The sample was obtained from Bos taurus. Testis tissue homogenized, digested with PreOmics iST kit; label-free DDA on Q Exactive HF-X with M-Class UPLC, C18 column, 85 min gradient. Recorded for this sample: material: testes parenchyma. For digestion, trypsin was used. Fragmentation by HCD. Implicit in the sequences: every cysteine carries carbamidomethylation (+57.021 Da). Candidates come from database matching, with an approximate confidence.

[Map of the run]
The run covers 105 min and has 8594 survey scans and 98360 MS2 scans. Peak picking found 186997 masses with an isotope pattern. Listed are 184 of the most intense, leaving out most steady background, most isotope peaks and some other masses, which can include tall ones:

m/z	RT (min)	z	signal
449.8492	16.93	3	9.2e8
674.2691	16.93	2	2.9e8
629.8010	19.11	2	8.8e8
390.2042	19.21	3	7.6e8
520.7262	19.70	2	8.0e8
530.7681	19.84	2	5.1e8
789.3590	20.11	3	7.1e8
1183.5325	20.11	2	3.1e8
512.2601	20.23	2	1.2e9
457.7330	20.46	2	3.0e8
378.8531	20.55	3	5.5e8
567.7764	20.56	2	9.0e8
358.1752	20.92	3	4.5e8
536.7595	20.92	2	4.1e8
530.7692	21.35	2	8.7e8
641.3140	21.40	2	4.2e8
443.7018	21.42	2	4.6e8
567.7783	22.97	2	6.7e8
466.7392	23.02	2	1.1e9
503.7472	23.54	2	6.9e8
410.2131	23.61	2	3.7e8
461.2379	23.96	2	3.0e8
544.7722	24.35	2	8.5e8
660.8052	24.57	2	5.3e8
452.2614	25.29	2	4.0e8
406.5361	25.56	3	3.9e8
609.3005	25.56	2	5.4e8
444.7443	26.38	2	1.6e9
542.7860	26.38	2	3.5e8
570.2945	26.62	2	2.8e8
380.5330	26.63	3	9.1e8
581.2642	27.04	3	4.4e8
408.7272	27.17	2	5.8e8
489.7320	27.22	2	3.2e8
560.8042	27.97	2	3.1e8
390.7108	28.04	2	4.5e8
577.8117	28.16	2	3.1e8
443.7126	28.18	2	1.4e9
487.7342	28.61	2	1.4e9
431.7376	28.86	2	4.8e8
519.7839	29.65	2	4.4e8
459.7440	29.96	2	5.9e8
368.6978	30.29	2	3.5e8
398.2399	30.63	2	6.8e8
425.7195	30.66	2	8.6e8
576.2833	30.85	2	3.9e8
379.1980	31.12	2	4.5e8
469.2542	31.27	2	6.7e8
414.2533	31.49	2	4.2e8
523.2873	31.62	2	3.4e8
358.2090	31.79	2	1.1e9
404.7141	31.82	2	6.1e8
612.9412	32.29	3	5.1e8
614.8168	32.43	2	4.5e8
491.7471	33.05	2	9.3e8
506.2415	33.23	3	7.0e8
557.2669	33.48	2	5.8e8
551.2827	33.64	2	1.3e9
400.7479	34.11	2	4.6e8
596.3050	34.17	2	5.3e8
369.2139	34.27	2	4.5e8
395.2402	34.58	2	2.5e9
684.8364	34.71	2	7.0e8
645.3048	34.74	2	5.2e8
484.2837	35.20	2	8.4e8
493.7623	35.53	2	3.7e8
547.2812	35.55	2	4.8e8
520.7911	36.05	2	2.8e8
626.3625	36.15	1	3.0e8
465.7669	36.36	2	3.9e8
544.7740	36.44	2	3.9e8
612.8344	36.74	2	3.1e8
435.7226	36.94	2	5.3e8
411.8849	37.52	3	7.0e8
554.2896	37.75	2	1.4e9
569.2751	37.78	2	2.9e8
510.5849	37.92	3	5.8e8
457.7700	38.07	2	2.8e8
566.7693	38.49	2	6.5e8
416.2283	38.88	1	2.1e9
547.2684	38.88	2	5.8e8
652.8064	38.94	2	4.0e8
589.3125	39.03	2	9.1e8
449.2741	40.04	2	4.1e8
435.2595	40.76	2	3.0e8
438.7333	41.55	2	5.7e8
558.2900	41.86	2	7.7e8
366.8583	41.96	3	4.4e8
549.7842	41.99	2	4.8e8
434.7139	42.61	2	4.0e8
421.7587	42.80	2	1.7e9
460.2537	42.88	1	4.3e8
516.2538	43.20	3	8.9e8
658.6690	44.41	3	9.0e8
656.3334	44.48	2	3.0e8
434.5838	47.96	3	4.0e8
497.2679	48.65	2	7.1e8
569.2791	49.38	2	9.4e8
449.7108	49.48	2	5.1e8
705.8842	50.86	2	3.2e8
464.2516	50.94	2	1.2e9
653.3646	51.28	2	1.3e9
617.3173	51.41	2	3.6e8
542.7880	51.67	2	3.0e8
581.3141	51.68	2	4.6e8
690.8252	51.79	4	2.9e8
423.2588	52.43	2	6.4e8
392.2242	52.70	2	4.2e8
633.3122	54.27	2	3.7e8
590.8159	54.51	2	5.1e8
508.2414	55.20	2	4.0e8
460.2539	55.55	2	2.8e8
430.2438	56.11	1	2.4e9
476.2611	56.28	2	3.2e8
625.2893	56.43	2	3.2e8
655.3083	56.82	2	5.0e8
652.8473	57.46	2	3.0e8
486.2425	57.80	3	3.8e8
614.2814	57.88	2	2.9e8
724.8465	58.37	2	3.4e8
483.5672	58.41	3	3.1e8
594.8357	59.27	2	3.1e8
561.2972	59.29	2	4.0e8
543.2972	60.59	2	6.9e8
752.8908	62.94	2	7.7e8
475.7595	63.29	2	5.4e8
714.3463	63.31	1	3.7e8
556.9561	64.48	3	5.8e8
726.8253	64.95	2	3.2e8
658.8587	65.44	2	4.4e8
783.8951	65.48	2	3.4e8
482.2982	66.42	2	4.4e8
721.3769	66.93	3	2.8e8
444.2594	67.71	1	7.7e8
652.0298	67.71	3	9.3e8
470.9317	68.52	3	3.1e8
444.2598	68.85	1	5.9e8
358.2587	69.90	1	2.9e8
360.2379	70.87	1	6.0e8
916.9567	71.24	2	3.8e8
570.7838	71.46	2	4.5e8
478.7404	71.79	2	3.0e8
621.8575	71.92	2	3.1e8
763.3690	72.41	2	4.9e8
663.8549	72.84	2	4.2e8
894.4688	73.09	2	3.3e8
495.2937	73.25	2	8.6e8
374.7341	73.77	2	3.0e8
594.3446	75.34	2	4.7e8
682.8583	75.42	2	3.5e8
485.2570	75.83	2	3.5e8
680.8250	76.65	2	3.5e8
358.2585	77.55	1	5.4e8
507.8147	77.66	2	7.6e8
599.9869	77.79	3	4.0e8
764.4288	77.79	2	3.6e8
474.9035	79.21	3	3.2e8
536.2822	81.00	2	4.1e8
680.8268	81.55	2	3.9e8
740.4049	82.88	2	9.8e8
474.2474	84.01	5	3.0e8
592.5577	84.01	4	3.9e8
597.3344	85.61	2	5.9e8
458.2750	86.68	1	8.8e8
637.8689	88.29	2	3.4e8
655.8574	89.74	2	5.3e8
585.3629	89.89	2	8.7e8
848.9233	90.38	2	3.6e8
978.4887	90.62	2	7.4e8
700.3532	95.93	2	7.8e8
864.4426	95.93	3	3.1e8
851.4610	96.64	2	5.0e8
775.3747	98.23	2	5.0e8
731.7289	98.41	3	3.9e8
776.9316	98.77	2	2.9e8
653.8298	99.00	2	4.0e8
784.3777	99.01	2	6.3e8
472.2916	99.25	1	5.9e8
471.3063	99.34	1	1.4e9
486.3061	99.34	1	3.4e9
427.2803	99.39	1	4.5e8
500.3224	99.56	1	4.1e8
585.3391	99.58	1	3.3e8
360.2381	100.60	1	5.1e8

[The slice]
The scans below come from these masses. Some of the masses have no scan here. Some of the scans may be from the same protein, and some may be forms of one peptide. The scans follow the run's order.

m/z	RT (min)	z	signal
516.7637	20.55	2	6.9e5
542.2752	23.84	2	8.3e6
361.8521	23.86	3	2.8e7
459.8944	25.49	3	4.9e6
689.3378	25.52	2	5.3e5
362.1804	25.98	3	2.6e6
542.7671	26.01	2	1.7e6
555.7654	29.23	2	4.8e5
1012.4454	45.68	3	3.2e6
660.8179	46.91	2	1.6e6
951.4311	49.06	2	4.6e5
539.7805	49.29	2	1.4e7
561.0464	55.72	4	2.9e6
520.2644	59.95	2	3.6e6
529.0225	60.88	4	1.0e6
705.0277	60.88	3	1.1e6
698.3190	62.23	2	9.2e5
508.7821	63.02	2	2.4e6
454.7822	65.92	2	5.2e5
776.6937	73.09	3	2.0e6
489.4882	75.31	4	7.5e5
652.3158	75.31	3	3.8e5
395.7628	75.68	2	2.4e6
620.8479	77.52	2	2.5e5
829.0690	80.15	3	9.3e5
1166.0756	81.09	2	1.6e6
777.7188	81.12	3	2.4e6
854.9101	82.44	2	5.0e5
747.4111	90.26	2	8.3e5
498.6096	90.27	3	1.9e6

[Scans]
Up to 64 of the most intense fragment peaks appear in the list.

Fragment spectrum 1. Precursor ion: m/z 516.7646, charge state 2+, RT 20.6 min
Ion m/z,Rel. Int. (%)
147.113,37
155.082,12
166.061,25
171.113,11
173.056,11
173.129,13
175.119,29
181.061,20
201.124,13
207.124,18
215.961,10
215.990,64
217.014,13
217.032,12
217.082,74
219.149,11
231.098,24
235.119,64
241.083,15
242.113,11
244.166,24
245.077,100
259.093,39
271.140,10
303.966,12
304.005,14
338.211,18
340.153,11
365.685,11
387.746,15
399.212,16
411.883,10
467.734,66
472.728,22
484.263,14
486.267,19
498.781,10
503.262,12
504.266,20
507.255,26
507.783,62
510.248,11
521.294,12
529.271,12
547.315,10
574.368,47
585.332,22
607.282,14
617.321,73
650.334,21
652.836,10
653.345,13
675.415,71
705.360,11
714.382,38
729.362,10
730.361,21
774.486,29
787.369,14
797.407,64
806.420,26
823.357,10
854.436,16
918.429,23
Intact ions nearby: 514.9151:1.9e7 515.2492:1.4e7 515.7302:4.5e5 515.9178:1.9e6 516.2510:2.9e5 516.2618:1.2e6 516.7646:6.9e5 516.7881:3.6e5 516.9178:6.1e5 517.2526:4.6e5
Top candidate: no reliable match

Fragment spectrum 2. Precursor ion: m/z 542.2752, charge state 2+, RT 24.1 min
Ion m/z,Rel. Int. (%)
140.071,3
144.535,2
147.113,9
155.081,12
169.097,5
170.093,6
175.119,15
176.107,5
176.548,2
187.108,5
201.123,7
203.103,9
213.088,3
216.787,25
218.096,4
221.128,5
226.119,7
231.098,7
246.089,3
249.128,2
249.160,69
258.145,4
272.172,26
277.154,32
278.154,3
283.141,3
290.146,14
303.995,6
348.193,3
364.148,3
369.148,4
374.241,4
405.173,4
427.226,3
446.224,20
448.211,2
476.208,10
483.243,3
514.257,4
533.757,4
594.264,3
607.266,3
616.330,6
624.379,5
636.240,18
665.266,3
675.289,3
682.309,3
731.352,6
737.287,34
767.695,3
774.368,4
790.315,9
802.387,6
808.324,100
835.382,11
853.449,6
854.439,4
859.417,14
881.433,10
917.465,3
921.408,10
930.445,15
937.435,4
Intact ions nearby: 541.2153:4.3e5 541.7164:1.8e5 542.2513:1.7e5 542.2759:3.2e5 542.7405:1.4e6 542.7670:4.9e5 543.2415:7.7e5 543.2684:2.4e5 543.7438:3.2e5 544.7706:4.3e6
Top candidate: TENDHINLK
Assignment confidence: 85%
Other candidates: other, 15%
Source protein: Small ubiquitin-related modifier 3 (SUMO3, Q17QV3)
Matched peaks: 147.11: y1 | 374.24: y3 | 624.38: y5 | 853.45: y7 | 427.23: y7^2+ | 231.10: b2 | 937.44: b8 | 483.24: y8-NH3^2+ | 213.09: b2-H2O | 203.10: a2 | 533.76: precursor-NH3^2+

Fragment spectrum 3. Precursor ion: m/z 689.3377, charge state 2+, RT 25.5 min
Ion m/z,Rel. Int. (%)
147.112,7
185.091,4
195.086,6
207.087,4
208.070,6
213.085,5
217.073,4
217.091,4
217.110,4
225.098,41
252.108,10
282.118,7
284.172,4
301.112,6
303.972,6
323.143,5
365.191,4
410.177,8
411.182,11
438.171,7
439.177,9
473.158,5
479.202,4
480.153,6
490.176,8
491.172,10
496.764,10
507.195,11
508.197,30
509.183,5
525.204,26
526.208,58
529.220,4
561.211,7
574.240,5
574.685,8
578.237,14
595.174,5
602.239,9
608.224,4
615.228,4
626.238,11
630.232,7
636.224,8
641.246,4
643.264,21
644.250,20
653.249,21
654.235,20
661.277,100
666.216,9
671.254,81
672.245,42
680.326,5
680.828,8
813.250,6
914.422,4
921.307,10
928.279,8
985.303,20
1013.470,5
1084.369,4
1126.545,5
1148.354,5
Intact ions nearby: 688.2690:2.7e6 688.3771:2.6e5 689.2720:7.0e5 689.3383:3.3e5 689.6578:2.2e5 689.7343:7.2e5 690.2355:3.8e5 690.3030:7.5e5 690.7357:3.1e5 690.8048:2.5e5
Top candidate: HNIVCLQNDHK
Assignment confidence: 90%
Source protein: 26S proteasome non-ATPase regulatory subunit 9 (PSMD9, Q3SZ19)
Matched peaks: 147.11: y1 | 284.17: y2 | 914.42: y7 | 1013.47: y8 | 1126.55: y9 | 252.11: b2 | 365.19: b3 | 680.33: precursor-H2O^2+ | 680.83: precursor-NH3^2+

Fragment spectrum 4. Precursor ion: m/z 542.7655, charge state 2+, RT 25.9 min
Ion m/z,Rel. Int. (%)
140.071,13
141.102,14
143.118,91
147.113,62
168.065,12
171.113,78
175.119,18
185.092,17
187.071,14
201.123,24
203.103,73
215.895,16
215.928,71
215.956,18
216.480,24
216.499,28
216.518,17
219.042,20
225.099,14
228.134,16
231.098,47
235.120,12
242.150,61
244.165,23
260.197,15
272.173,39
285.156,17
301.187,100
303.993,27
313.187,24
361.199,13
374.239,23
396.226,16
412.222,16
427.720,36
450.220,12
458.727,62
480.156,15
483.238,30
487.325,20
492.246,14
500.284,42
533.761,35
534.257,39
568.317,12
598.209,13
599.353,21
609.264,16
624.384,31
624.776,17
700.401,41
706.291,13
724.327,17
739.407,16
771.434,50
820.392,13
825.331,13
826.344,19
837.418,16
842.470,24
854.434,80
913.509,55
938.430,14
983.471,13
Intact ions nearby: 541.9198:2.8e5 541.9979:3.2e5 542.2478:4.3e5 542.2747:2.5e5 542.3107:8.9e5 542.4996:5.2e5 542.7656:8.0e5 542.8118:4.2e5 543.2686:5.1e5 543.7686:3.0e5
Compared with scan 2, this peptide measures about 0.98 Da heavier. Recurring here: scan 2's b2, y1, y3 and y5. Shifted by that mass, divided by the ion's charge: scan 2's b8 to 938.43, y7 to 854.43, y7^2+ to 427.72.
Top candidate: TEN[Deamidated]DHINLK
Assignment confidence: 99%
Source protein: Small ubiquitin-related modifier 3 (SUMO3, Q17QV3)
Matched peaks: 147.11: y1 | 260.20: y2 | 374.24: y3 | 487.33: y4 | 244.17: y4^2+ | 624.38: y5 | 739.41: y6 | 854.43: y7 | 427.72: y7^2+ | 983.47: y8 | 492.25: y8^2+ | 231.10: b2 | 598.21: b5 | 825.33: b7 | 938.43: b8 | 361.20: y6-H2O^2+ | 837.42: y7-NH3 | 483.24: y8-H2O^2+ | 203.10: a2 | 533.76: precursor-H2O^2+ | 534.26: precursor-NH3^2+

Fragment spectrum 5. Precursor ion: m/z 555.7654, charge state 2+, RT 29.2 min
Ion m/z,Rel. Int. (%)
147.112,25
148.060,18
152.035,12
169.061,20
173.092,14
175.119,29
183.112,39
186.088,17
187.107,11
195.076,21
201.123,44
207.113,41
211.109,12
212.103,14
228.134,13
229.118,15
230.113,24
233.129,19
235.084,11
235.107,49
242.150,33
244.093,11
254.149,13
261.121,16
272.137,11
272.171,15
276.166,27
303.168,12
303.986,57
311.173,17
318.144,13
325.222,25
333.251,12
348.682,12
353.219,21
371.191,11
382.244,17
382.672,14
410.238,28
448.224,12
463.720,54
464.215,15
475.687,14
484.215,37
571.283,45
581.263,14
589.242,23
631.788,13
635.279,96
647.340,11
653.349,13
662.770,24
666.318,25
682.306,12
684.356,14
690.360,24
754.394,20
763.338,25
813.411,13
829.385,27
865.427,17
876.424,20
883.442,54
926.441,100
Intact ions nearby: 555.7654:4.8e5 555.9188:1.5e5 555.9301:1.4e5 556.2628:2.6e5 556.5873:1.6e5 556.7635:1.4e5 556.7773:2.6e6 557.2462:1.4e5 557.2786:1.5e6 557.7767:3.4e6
Top candidate: AYLQPM[Oxidation]DTR
Assignment confidence: 98%
Source protein: Trafficking protein particle complex subunit 13 (TRAPPC13, A7MB76)
Matched peaks: 175.12: y1 | 276.17: y2 | 635.28: y5 | 318.14: y5^2+ | 763.34: y6 | 876.42: y7 | 235.11: b2 | 571.28: y5-CH4SO | 207.11: a2

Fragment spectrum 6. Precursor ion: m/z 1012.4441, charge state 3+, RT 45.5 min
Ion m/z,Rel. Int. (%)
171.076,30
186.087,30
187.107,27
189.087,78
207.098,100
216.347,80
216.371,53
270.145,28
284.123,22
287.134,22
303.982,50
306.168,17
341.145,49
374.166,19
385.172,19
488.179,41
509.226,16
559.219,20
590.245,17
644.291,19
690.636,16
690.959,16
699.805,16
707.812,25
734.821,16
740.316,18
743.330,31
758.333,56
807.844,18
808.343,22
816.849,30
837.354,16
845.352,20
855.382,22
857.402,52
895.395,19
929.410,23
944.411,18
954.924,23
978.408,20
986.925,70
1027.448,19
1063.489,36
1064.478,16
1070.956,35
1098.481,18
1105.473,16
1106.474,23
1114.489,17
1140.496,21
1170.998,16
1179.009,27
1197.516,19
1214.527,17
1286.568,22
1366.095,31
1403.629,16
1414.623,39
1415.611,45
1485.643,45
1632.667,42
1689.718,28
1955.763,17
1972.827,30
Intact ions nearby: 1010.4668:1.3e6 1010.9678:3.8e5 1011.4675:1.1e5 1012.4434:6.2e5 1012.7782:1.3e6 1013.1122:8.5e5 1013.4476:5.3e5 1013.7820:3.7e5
Top candidate: YTDLPHGATSENQAM[Oxidation]GPADPASESTGQVST
Assignment confidence: 90%
Source protein: dCTP pyrophosphatase 1 (DCTPP1, Q32KY6)
Matched peaks: 207.10: y2 | 306.17: y3 | 895.40: y9 | 1063.49: y11 | 1403.63: y15 | 1286.57: b12 | 1414.62: b13 | 707.81: b13^2+ | 1485.64: b14 | 743.33: b14^2+ | 1632.67: b15 | 816.85: b15^2+ | 1689.72: b16 | 845.35: b16^2+ | 929.41: b18^2+ | 1972.83: b19 | 986.93: b19^2+ | 1070.96: b21^2+ | 1114.49: b22^2+ | 1179.01: b23^2+ | 189.09: y2-H2O | 1214.53: y25-H2O^2+ | 734.82: b14-NH3^2+ | 807.84: b15-H2O^2+ | 808.34: b15-NH3^2+ | 978.41: b19-NH3^2+ | 1105.47: b22-H2O^2+ | 186.09: int(GQ) | 187.11: int(VS) | 284.12: int(PAD) | 287.13: int(TGQ) | 341.15: int(GPAD) | 374.17: int(STGQ) | 385.17: int(PASE)

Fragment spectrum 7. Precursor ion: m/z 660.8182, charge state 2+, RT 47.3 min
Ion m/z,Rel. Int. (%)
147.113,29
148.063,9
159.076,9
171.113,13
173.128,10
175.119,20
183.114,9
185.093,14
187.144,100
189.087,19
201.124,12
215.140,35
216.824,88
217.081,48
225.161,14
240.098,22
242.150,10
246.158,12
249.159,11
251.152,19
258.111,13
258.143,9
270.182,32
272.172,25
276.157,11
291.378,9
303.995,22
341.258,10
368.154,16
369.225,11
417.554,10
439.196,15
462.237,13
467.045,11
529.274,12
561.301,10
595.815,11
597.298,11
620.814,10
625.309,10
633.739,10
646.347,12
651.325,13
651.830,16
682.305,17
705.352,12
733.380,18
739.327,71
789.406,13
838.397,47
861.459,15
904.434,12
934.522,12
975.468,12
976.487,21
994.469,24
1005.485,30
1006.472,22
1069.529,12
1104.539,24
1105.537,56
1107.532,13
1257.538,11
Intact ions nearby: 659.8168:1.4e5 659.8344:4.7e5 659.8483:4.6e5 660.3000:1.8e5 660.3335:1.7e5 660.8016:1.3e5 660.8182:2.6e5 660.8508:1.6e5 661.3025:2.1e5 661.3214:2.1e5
Top candidate: SEVTDDLVTDAR
Assignment confidence: 99%
Source protein: Sulfhydryl oxidase (GFER, E1BF52)
Matched peaks: 175.12: y1 | 246.16: y2 | 462.24: y4 | 561.30: y5 | 789.41: y7 | 904.43: y8 | 1005.49: y9 | 1104.54: y10 | 217.08: b2 | 189.09: a2

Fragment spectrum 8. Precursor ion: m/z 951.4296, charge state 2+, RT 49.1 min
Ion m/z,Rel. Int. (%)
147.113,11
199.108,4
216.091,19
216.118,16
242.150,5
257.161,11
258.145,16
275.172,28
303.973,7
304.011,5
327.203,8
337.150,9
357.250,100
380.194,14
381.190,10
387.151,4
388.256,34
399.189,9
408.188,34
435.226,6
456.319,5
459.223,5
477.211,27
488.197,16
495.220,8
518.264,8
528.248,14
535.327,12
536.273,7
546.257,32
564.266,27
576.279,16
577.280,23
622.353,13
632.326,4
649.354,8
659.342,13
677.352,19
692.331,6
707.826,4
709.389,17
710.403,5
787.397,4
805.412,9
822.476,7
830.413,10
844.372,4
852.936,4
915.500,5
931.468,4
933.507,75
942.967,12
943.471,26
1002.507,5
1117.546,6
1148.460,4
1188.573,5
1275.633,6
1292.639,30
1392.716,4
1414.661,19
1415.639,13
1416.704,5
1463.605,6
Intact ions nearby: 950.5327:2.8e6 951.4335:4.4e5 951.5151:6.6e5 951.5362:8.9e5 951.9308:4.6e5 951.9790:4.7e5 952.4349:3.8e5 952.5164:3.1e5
Top candidate: TPSSDPEADATPFQEGPR
Assignment confidence: 90%
Source protein: Caspase-9 (CASP9, E1BNU2)
Matched peaks: 830.41: y7 | 931.47: y8 | 1002.51: y9 | 1117.55: y10 | 1188.57: y11 | 1414.66: y13 | 707.83: y13^2+ | 199.11: b2 | 488.20: b5 | 258.15: a3

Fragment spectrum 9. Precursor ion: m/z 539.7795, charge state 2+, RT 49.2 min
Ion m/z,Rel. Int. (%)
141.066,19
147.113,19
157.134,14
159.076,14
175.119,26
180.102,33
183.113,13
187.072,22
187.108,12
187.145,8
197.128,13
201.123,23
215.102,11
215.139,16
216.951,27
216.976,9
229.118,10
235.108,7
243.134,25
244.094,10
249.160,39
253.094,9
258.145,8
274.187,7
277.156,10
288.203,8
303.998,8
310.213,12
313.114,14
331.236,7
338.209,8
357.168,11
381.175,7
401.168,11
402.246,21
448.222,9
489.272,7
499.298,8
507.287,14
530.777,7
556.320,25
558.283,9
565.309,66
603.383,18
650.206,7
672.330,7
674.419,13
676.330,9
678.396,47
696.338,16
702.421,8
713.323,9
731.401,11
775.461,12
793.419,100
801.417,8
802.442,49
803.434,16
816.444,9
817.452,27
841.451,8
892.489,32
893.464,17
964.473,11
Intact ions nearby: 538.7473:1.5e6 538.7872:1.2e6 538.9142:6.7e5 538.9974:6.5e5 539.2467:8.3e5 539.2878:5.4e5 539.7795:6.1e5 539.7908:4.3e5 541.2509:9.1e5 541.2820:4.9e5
Top candidate: ADVDLYQVR
Assignment confidence: 99%
Source protein: 26S proteasome non-ATPase regulatory subunit 9 (PSMD9, Q3SZ19)
Matched peaks: 175.12: y1 | 274.19: y2 | 402.25: y3 | 565.31: y4 | 678.40: y5 | 793.42: y6 | 892.49: y7 | 187.07: b2 | 401.17: b4 | 159.08: a2 | 258.15: a3 | 530.78: precursor-H2O^2+

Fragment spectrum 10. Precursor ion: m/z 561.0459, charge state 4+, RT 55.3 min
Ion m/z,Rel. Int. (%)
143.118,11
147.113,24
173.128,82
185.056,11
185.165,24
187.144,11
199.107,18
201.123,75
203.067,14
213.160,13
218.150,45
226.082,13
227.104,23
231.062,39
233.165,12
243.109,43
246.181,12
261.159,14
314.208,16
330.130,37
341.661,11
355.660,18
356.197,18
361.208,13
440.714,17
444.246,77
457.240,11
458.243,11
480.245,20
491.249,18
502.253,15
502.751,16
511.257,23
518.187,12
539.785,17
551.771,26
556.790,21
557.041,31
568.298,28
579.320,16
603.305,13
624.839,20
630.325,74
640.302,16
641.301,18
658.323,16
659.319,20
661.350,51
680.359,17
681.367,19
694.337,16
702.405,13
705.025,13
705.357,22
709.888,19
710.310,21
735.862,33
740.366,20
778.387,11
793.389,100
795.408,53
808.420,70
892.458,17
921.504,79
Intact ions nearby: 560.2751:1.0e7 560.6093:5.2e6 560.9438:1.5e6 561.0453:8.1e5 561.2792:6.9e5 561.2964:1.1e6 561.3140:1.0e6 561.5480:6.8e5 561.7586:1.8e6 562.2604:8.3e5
Top candidate: KGEEEHLGILGPQLHANVGDK
Assignment confidence: 90%
Source protein: ferroxidase (CP, A0A3Q1NJB1)
Matched peaks: 147.11: y1 | 603.31: y6 | 740.37: y7 | 539.79: y10^2+ | 568.30: y11^2+ | 624.84: y12^2+ | 709.89: y14^2+ | 705.03: y20^3+ | 710.31: b6 | 355.66: b6^2+ | 440.71: b8^2+ | 556.79: precursor-NH3^4+ | 557.04: precursor-NH3^4+ M+1 | 705.36: y20^3+ M+1
Apparently also in the isolation window: DDVYWPEAK/2 at m/z 561.76, with 218.15: y2 | 231.06: b2 | 330.13: b3 | 444.25: y4 | 630.33: y5 | 793.39: y6 | 892.46: y7

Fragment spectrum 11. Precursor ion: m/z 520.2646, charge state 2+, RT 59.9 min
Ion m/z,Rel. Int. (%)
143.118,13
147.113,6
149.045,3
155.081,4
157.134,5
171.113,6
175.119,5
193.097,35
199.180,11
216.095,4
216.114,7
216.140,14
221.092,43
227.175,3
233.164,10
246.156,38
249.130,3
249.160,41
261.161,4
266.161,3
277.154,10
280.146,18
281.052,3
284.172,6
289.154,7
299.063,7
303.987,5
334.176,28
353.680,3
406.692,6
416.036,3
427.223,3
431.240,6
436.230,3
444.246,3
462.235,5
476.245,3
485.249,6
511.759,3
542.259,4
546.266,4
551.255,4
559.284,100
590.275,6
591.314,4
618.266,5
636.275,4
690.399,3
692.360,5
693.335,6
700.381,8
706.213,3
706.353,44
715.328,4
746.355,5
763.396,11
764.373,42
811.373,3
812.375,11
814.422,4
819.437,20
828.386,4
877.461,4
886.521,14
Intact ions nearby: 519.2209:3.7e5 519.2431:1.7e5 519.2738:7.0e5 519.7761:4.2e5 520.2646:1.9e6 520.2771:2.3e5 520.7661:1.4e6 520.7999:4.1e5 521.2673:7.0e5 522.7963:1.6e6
Top candidate: GYLFPTDAR
Assignment confidence: 99%
Source protein: 7-dehydrocholesterol reductase (DHCR7, Q5E9J5)
Matched peaks: 175.12: y1 | 246.16: y2 | 462.24: y4 | 559.28: y5 | 280.15: y5^2+ | 706.35: y6 | 353.68: y6^2+ | 819.44: y7 | 221.09: b2 | 334.18: b3 | 542.26: y5-NH3 | 193.10: a2 | 233.16: int(LF-CO) | 249.16: int(YL-CO) | 261.16: int(LF) | 277.15: int(YL)

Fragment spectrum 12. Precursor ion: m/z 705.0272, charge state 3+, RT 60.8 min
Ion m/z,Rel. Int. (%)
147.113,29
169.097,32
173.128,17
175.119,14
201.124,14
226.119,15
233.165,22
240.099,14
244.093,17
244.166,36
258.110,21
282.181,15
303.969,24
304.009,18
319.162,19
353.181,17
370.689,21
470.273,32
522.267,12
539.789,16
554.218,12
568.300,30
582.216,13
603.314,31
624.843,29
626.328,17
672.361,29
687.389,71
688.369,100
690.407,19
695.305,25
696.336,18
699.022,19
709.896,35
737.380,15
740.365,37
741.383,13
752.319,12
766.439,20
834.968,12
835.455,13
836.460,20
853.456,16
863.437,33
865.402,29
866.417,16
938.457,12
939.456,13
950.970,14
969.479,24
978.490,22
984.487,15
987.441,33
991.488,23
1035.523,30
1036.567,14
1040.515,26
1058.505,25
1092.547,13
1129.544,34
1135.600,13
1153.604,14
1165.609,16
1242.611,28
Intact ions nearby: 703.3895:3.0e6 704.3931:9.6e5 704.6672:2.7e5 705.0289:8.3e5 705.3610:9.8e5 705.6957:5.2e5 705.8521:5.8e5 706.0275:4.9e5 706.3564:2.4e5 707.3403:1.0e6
Against scan 10, this peptide measures about 128.09 Da lighter. The peaks in common include scan 10's y1, y6, y7, y10^2+, y11^2+, y12^2+ and y14^2+. Shifted by that mass: that scan's b6 to 582.22 (b5 here).
Top candidate: GEEEHLGILGPQLHANVGDK
Assignment confidence: 99%
Source protein: ferroxidase (CP, A0A3Q1NJB1)
Matched peaks: 147.11: y1 | 319.16: y3 | 603.31: y6 | 740.37: y7 | 370.69: y7^2+ | 853.46: y8 | 539.79: y10^2+ | 1135.60: y11 | 568.30: y11^2+ | 624.84: y12^2+ | 709.90: y14^2+ | 766.44: y15^2+ | 834.97: y16^2+ | 582.22: b5 | 695.31: b6 | 752.32: b7 | 865.40: b8 | 978.49: b9 | 1035.52: b10 | 835.46: y8-H2O | 1242.61: b12-H2O | 699.02: precursor-H2O^3+

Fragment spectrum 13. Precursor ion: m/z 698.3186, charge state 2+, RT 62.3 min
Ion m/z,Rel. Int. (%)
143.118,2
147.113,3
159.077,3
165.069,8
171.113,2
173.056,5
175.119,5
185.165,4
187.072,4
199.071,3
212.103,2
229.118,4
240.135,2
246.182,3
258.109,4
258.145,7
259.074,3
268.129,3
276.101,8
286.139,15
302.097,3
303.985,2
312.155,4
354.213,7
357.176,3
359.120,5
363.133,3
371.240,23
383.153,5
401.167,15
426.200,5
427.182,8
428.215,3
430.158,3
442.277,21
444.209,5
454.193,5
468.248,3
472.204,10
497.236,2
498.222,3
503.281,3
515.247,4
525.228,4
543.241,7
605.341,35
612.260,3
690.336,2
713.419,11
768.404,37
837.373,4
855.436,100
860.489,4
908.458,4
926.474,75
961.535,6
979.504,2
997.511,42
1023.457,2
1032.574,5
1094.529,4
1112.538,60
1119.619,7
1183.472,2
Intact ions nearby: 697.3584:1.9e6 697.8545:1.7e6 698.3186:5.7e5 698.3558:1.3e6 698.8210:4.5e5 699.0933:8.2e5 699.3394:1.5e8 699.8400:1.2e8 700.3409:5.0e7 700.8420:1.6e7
Top candidate: VICWAEDM[Oxidation]LDK
Assignment confidence: 90%
Source protein: Methylthioribose-1-phosphate isomerase (MRI1, Q2NL31)
Matched peaks: 147.11: y1 | 837.37: y7 | 1023.46: y8 | 1183.47: y9 | 185.17: a2

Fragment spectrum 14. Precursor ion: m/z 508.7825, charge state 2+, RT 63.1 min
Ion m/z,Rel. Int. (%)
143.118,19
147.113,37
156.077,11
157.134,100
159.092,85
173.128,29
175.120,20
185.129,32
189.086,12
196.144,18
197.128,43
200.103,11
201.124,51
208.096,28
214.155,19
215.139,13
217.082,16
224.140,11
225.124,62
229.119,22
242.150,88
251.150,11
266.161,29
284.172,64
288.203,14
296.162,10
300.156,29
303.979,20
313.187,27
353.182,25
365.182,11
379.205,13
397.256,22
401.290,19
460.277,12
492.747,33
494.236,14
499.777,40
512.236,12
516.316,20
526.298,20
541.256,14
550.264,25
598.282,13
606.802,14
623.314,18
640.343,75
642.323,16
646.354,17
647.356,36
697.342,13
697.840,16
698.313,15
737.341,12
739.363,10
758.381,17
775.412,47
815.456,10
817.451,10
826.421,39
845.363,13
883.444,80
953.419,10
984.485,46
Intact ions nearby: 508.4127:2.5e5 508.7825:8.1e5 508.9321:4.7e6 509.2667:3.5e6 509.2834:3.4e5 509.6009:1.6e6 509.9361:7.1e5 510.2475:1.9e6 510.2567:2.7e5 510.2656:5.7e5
Top candidate: QLQMDIIR
Assignment confidence: 99%
Source protein: Twinfilin-1 (TWF1, Q56JV6)
Matched peaks: 175.12: y1 | 288.20: y2 | 401.29: y3 | 516.32: y4 | 647.36: y5 | 775.41: y6 | 242.15: b2 | 758.38: y6-NH3 | 379.21: y6-H2O^2+ | 224.14: b2-H2O | 225.12: b2-NH3 | 353.18: b3-NH3 | 214.16: a2 | 499.78: precursor-H2O^2+
Apparently also in the isolation window: LQALDTGWNELHK/3 at m/z 508.93, with 147.11: y1 | 284.17: y2 | 313.19: b3 | 397.26: y3 | 526.30: y4 | 640.34: y5 | 826.42: y6 | 883.44: y7

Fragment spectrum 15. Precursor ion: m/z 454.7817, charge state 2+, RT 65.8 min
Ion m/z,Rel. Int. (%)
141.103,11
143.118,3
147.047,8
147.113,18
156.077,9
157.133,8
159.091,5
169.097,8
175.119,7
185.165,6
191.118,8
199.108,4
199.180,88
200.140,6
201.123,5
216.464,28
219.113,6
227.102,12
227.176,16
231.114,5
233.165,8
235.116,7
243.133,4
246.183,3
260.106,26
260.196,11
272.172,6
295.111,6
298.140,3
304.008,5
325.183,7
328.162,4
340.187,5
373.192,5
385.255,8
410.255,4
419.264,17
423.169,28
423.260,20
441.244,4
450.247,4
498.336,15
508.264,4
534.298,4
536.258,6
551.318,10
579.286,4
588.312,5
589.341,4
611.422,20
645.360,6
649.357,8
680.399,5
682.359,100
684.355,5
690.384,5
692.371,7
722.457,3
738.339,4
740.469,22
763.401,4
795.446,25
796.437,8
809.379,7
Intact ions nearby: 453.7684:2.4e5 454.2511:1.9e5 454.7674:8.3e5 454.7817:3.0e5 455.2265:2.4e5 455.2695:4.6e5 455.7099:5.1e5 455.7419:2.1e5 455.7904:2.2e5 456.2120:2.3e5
Top candidate: APELLLPR
Assignment confidence: 99%
Source protein: HAUS augmin like complex subunit 5 (HAUS5, F1N7Z4)
Matched peaks: 175.12: y1 | 272.17: y2 | 385.26: y3 | 498.34: y4 | 611.42: y5 | 740.47: y6 | 419.26: y7^2+ | 169.10: b2 | 298.14: b3 | 722.46: y6-H2O | 410.26: y7-H2O^2+ | 141.10: a2

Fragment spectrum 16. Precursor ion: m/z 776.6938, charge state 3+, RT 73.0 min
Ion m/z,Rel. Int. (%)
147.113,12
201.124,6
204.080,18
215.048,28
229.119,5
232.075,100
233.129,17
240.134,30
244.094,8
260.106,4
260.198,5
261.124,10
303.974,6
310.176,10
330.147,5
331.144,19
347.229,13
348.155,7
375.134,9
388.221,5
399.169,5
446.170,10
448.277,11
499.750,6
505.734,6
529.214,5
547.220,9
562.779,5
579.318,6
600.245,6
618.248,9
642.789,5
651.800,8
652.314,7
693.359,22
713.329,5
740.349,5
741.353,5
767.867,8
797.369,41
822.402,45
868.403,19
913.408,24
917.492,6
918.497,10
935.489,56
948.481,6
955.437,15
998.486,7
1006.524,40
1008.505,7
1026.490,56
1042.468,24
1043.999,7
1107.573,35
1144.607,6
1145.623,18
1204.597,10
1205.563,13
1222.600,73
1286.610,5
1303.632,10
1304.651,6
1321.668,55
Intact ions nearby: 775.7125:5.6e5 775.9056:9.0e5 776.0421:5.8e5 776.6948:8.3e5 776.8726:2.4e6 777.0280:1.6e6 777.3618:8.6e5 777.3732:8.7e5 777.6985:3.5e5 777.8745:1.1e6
Top candidate: IDFVAHDDIPYSSAGSDDIYK
Assignment confidence: 99%
Source protein: a variant or close relative of choline-phosphate cytidylyltransferase (PCYT1A, Q2KIR5)
Matched peaks: 147.11: y1 | 310.18: y2 | 740.35: y6 | 797.37: y7 | 868.40: y8 | 955.44: y9 | 1042.47: y10 | 651.80: y12^2+ | 229.12: b2 | 913.41: b8 | 1026.49: b9 | 1286.61: b11 | 642.79: y12-H2O^2+ | 201.12: a2 | 330.15: int(PYS-H2O) | 348.16: int(PYS)
Apparently also in the isolation window: ACVDTALENMTSLK/2 at m/z 776.87, with 232.08: b2 | 260.20: y2 | 331.14: b3 | 347.23: y3 | 446.17: b4 | 448.28: y4 | 547.22: b5 | 579.32: y5 | 693.36: y6 | 822.40: y7 | 935.49: y8 | 1006.52: y9 | 1107.57: y10 | 1222.60: y11 | 1321.67: y12

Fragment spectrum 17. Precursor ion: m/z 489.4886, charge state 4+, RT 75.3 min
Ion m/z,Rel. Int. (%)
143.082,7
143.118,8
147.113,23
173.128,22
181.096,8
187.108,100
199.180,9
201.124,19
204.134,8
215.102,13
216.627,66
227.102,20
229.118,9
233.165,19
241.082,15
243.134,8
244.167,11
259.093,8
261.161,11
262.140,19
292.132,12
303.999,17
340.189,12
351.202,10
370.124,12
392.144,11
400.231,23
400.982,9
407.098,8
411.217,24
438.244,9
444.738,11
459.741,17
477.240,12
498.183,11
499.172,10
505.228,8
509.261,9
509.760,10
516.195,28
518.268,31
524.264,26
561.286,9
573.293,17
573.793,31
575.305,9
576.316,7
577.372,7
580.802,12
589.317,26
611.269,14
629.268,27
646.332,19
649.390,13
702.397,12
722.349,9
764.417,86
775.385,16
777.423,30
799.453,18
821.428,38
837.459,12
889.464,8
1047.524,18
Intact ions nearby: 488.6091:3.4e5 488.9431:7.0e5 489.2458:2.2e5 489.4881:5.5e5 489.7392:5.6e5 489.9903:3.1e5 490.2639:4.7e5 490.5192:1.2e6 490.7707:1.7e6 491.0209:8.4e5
Top candidate: QEEEIYQFLEAHGPHK
Assignment confidence: 99%
Source protein: DNA-dependent activator of IFN-regulatory factor (ZBP1, A0A2H4GTG0)
Matched peaks: 147.11: y1 | 438.24: y4 | 575.31: y5 | 646.33: y6 | 775.39: y7 | 444.74: y8^2+ | 518.27: y9^2+ | 516.20: b4 | 629.27: b5 | 509.26: y9-H2O^2+ | 509.76: y9-NH3^2+ | 573.29: y10-H2O^2+ | 573.79: y10-NH3^2+ | 241.08: b2-NH3 | 370.12: b3-NH3 | 498.18: b4-H2O | 499.17: b4-NH3 | 611.27: b5-H2O

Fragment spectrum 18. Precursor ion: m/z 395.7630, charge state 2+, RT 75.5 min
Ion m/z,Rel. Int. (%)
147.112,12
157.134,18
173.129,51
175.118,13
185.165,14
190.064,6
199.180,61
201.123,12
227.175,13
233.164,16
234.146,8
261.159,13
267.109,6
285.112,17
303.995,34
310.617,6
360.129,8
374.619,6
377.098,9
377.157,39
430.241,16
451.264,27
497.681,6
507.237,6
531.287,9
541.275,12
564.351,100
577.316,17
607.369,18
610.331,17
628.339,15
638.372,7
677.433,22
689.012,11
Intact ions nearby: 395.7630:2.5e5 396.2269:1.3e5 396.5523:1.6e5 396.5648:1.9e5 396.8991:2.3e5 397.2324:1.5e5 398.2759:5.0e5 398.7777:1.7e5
Top candidate: IFLAAKK
Assignment confidence: 30%
Other candidates: other, 70%
Source protein: Chromodomain-helicase-DNA-binding protein 1-like (CHD1L, Q3B7N1), if the peptide is right
Matched peaks: 147.11: y1 | 677.43: y6 | 261.16: b2 | 233.16: a2

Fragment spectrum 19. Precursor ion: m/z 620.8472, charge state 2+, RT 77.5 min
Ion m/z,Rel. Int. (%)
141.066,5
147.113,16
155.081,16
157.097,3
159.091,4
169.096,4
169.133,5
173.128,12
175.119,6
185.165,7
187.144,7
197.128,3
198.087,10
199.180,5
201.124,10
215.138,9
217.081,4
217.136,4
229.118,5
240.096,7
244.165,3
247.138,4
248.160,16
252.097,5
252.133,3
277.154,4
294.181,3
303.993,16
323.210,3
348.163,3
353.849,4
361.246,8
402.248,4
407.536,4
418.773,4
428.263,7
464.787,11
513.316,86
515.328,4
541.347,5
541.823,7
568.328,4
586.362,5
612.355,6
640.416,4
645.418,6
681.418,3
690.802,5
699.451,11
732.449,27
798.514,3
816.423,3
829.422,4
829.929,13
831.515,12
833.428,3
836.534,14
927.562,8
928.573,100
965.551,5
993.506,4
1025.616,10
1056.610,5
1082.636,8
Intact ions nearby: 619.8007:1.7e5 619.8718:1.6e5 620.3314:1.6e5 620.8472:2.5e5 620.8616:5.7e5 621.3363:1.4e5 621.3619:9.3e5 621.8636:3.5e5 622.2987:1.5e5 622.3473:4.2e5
Top candidate: SPEEVLALVQR
Assignment confidence: 90%
Source protein: HAUS augmin like complex subunit 5 (HAUS5, F1N7Z4)
Matched peaks: 175.12: y1 | 402.25: y3 | 515.33: y4 | 586.36: y5 | 699.45: y6 | 798.51: y7 | 927.56: y8 | 1056.61: y9 | 568.33: y10-H2O^2+ | 157.10: a2

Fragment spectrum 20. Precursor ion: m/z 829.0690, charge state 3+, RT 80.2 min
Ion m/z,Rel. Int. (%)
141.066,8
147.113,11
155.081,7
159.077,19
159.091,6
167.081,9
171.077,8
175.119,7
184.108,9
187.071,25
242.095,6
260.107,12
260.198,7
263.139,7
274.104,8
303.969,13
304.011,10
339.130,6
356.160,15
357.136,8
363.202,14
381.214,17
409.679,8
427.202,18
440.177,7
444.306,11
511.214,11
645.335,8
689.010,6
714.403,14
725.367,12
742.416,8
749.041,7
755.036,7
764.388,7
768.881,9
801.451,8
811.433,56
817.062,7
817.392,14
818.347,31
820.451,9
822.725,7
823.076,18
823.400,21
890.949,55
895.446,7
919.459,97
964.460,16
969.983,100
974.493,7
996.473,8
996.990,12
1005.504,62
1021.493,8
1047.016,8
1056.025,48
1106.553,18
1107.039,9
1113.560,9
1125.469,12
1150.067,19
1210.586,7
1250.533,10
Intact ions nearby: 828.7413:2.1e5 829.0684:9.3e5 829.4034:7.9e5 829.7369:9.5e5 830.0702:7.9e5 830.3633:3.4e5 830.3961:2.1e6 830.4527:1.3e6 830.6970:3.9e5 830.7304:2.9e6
Top candidate: GESTTATGPFSFSSEPTLEDIRR
Assignment confidence: 99%
Source protein: dCTP pyrophosphatase 1 (DCTPP1, Q32KY6)
Matched peaks: 175.12: y1 | 444.31: y3 | 725.37: y12^2+ | 768.88: y13^2+ | 890.95: y15^2+ | 919.46: y16^2+ | 969.98: y17^2+ | 1005.50: y18^2+ | 1056.03: y19^2+ | 1106.55: y20^2+ | 1150.07: y21^2+ | 187.07: b2 | 274.10: b3 | 996.99: y18-NH3^2+ | 1047.02: y19-H2O^2+ | 159.08: a2 | 823.40: precursor-NH3^3+ | 155.08: int(GP)

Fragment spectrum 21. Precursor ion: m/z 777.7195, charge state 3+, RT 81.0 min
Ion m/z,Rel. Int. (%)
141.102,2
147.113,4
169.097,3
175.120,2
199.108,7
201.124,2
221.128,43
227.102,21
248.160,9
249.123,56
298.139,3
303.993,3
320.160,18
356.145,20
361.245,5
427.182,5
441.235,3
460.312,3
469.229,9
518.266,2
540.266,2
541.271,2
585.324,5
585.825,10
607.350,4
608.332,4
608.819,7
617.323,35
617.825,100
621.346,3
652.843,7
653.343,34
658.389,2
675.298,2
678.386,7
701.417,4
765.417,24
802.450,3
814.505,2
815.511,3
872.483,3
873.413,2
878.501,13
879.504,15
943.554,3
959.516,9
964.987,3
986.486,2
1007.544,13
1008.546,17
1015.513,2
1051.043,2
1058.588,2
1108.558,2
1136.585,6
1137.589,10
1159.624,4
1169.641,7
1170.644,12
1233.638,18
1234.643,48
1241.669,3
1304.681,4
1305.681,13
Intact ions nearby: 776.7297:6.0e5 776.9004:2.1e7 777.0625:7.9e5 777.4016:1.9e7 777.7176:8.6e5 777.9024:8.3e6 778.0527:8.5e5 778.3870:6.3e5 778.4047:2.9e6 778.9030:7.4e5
Top candidate: AGSQSGGSPEASGVTVSDVQELIR
Assignment confidence: 90%
Source protein: 26S proteasome non-ATPase regulatory subunit 9 (PSMD9, Q3SZ19)
Matched peaks: 175.12: y1 | 658.39: y5 | 872.48: y7 | 959.52: y8 | 1058.59: y9 | 1159.62: y10 | 1241.67: y11-NH3 | 621.35: y11-NH3^2+
Apparently also in the isolation window: TFAPEEISAM[Oxidation]VLTK/2 at m/z 776.90, with 147.11: y1 | 248.16: y2 | 249.12: b2 | 320.16: b3 | 361.25: y3 | 460.31: y4 | 607.35: y5 | 675.30: b6 | 678.39: y6 | 765.42: y7 | 878.50: y8 | 1007.54: y9 | 1136.59: y10 | 1233.64: y11 | 1304.68: y12

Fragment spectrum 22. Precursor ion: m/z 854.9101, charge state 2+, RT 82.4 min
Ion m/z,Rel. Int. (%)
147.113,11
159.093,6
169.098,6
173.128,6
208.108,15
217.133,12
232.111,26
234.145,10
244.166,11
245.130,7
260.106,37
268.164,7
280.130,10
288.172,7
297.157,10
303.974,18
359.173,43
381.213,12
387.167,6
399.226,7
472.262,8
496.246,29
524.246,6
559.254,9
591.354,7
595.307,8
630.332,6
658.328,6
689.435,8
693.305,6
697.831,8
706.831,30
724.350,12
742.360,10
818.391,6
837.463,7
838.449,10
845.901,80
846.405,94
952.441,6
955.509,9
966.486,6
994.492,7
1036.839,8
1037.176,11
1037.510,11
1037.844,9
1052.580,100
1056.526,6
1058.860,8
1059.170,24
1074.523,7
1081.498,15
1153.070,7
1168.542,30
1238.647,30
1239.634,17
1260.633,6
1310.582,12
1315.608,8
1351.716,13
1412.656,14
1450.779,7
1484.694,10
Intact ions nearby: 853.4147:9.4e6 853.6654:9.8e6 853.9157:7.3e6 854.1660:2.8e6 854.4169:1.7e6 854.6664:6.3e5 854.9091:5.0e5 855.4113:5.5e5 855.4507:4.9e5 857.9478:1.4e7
Top candidate: QPAPFSDEIEVDFSK
Assignment confidence: 99%
Source protein: choline-phosphate cytidylyltransferase (PCYT1A, Q2KIR5)
Matched peaks: 147.11: y1 | 234.15: y2 | 381.21: y3 | 496.25: y4 | 595.31: y5 | 724.35: y6 | 966.49: y8 | 1081.50: y9 | 1168.54: y10 | 1315.61: y11 | 1412.66: y12 | 706.83: y12^2+ | 742.36: y13^2+ | 297.16: b3 | 697.83: y12-H2O^2+ | 208.11: b2-H2O | 280.13: b3-NH3 | 524.25: b5-NH3 | 1310.58: b12-H2O | 845.90: precursor-H2O^2+ | 846.41: precursor-NH3^2+ | 169.10: int(PA) | 217.13: int(PF-CO) | 245.13: int(PF)

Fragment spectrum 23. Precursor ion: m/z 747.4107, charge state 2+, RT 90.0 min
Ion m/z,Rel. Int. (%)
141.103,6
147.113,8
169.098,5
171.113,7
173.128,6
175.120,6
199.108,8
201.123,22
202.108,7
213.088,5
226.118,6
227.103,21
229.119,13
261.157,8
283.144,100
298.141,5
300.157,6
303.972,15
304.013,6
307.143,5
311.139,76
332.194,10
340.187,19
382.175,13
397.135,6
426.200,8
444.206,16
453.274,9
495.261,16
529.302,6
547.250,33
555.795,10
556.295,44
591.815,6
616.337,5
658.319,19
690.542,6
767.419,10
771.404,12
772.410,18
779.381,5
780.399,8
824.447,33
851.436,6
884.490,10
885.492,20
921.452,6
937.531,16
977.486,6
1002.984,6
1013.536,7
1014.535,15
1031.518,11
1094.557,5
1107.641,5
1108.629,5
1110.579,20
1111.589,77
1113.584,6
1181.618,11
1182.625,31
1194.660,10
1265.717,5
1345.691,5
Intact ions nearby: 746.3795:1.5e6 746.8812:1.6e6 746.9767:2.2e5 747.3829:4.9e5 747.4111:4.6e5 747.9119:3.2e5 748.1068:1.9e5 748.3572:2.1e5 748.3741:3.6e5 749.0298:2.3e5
Top candidate: DIASGLIGPLIHCK
Assignment confidence: 99%
Source protein: ferroxidase (CP, A0A3Q1NJB1)
Matched peaks: 147.11: y1 | 307.14: y2 | 767.42: y6 | 1107.64: y10 | 1194.66: y11 | 1265.72: y12 | 229.12: b2 | 300.16: b3 | 444.21: b5 | 824.45: b9 | 937.53: b10 | 426.20: b5-H2O | 201.12: a2

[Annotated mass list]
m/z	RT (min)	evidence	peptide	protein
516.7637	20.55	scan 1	not assigned	-
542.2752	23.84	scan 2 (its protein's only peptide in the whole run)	TENDHINLK	SUMO3 (rests on one peptide)
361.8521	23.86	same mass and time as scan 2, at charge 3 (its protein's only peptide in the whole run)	TENDHINLK	SUMO3 (rests on one peptide)
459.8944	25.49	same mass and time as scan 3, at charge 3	HNIVCLQNDHK	PSMD9
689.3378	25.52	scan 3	HNIVCLQNDHK	PSMD9
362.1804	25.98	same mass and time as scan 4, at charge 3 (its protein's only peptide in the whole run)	TEN[Deamidated]DHINLK	SUMO3 (rests on one peptide)
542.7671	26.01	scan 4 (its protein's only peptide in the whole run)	TEN[Deamidated]DHINLK	SUMO3 (rests on one peptide)
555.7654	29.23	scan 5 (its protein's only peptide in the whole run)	AYLQPM[Oxidation]DTR	TRAPPC13 (rests on one peptide)
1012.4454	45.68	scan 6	YTDLPHGATSENQAM[Oxidation]GPADPASESTGQVST	DCTPP1
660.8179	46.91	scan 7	SEVTDDLVTDAR	GFER
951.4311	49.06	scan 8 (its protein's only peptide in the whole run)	TPSSDPEADATPFQEGPR	CASP9 (rests on one peptide)
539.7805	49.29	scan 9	ADVDLYQVR	PSMD9
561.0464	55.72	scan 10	KGEEEHLGILGPQLHANVGDK	ferroxidase (A0A3Q1NJB1)
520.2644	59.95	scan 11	GYLFPTDAR	DHCR7
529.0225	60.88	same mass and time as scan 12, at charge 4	GEEEHLGILGPQLHANVGDK	ferroxidase (A0A3Q1NJB1)
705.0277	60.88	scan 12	GEEEHLGILGPQLHANVGDK	ferroxidase (A0A3Q1NJB1)
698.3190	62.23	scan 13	VICWAEDM[Oxidation]LDK	MRI1
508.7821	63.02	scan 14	QLQMDIIR	TWF1
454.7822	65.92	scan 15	APELLLPR	HAUS5
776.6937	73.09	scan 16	IDFVAHDDIPYSSAGSDDIYK	a variant or close relative of PCYT1A
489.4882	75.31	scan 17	QEEEIYQFLEAHGPHK	ZBP1
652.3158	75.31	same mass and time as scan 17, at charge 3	QEEEIYQFLEAHGPHK	ZBP1
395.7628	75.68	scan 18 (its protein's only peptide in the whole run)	IFLAAKK (only a guess)	CHD1L, if the peptide is right (rests on one peptide)
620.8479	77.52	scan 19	SPEEVLALVQR	HAUS5
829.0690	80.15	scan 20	GESTTATGPFSFSSEPTLEDIRR	DCTPP1
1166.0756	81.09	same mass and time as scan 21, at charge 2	AGSQSGGSPEASGVTVSDVQELIR	PSMD9
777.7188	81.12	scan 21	AGSQSGGSPEASGVTVSDVQELIR	PSMD9
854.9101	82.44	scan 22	QPAPFSDEIEVDFSK	PCYT1A
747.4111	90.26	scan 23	DIASGLIGPLIHCK	ferroxidase (A0A3Q1NJB1)
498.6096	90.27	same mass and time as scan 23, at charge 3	DIASGLIGPLIHCK	ferroxidase (A0A3Q1NJB1)

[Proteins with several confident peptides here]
- Scans 3, 9 and 21: 3 peptides of 26S proteasome non-ATPase regulatory subunit 9 (PSMD9, Q3SZ19). These scans cover residues 5-28, 65-73 and 77-87 of its 221 residues.
- Scans 6 and 20: 2 peptides of dCTP pyrophosphatase 1 (DCTPP1, Q32KY6). These scans cover residues 13-35 and 140-169 of its 169 residues.
- Scans 10, 12 and 23: 3 peptides of ferroxidase (CP, A0A3Q1NJB1). These scans cover residues 188-201 and 794-814 of its 1060 residues.
- Scans 15 and 19: 2 peptides of HAUS augmin like complex subunit 5 (HAUS5, F1N7Z4). These scans cover residues 417-427 and 507-514 of its 665 residues.
- Scans 16 and 22: 2 peptides of choline-phosphate cytidylyltransferase (PCYT1A, Q2KIR5) or of its close relatives.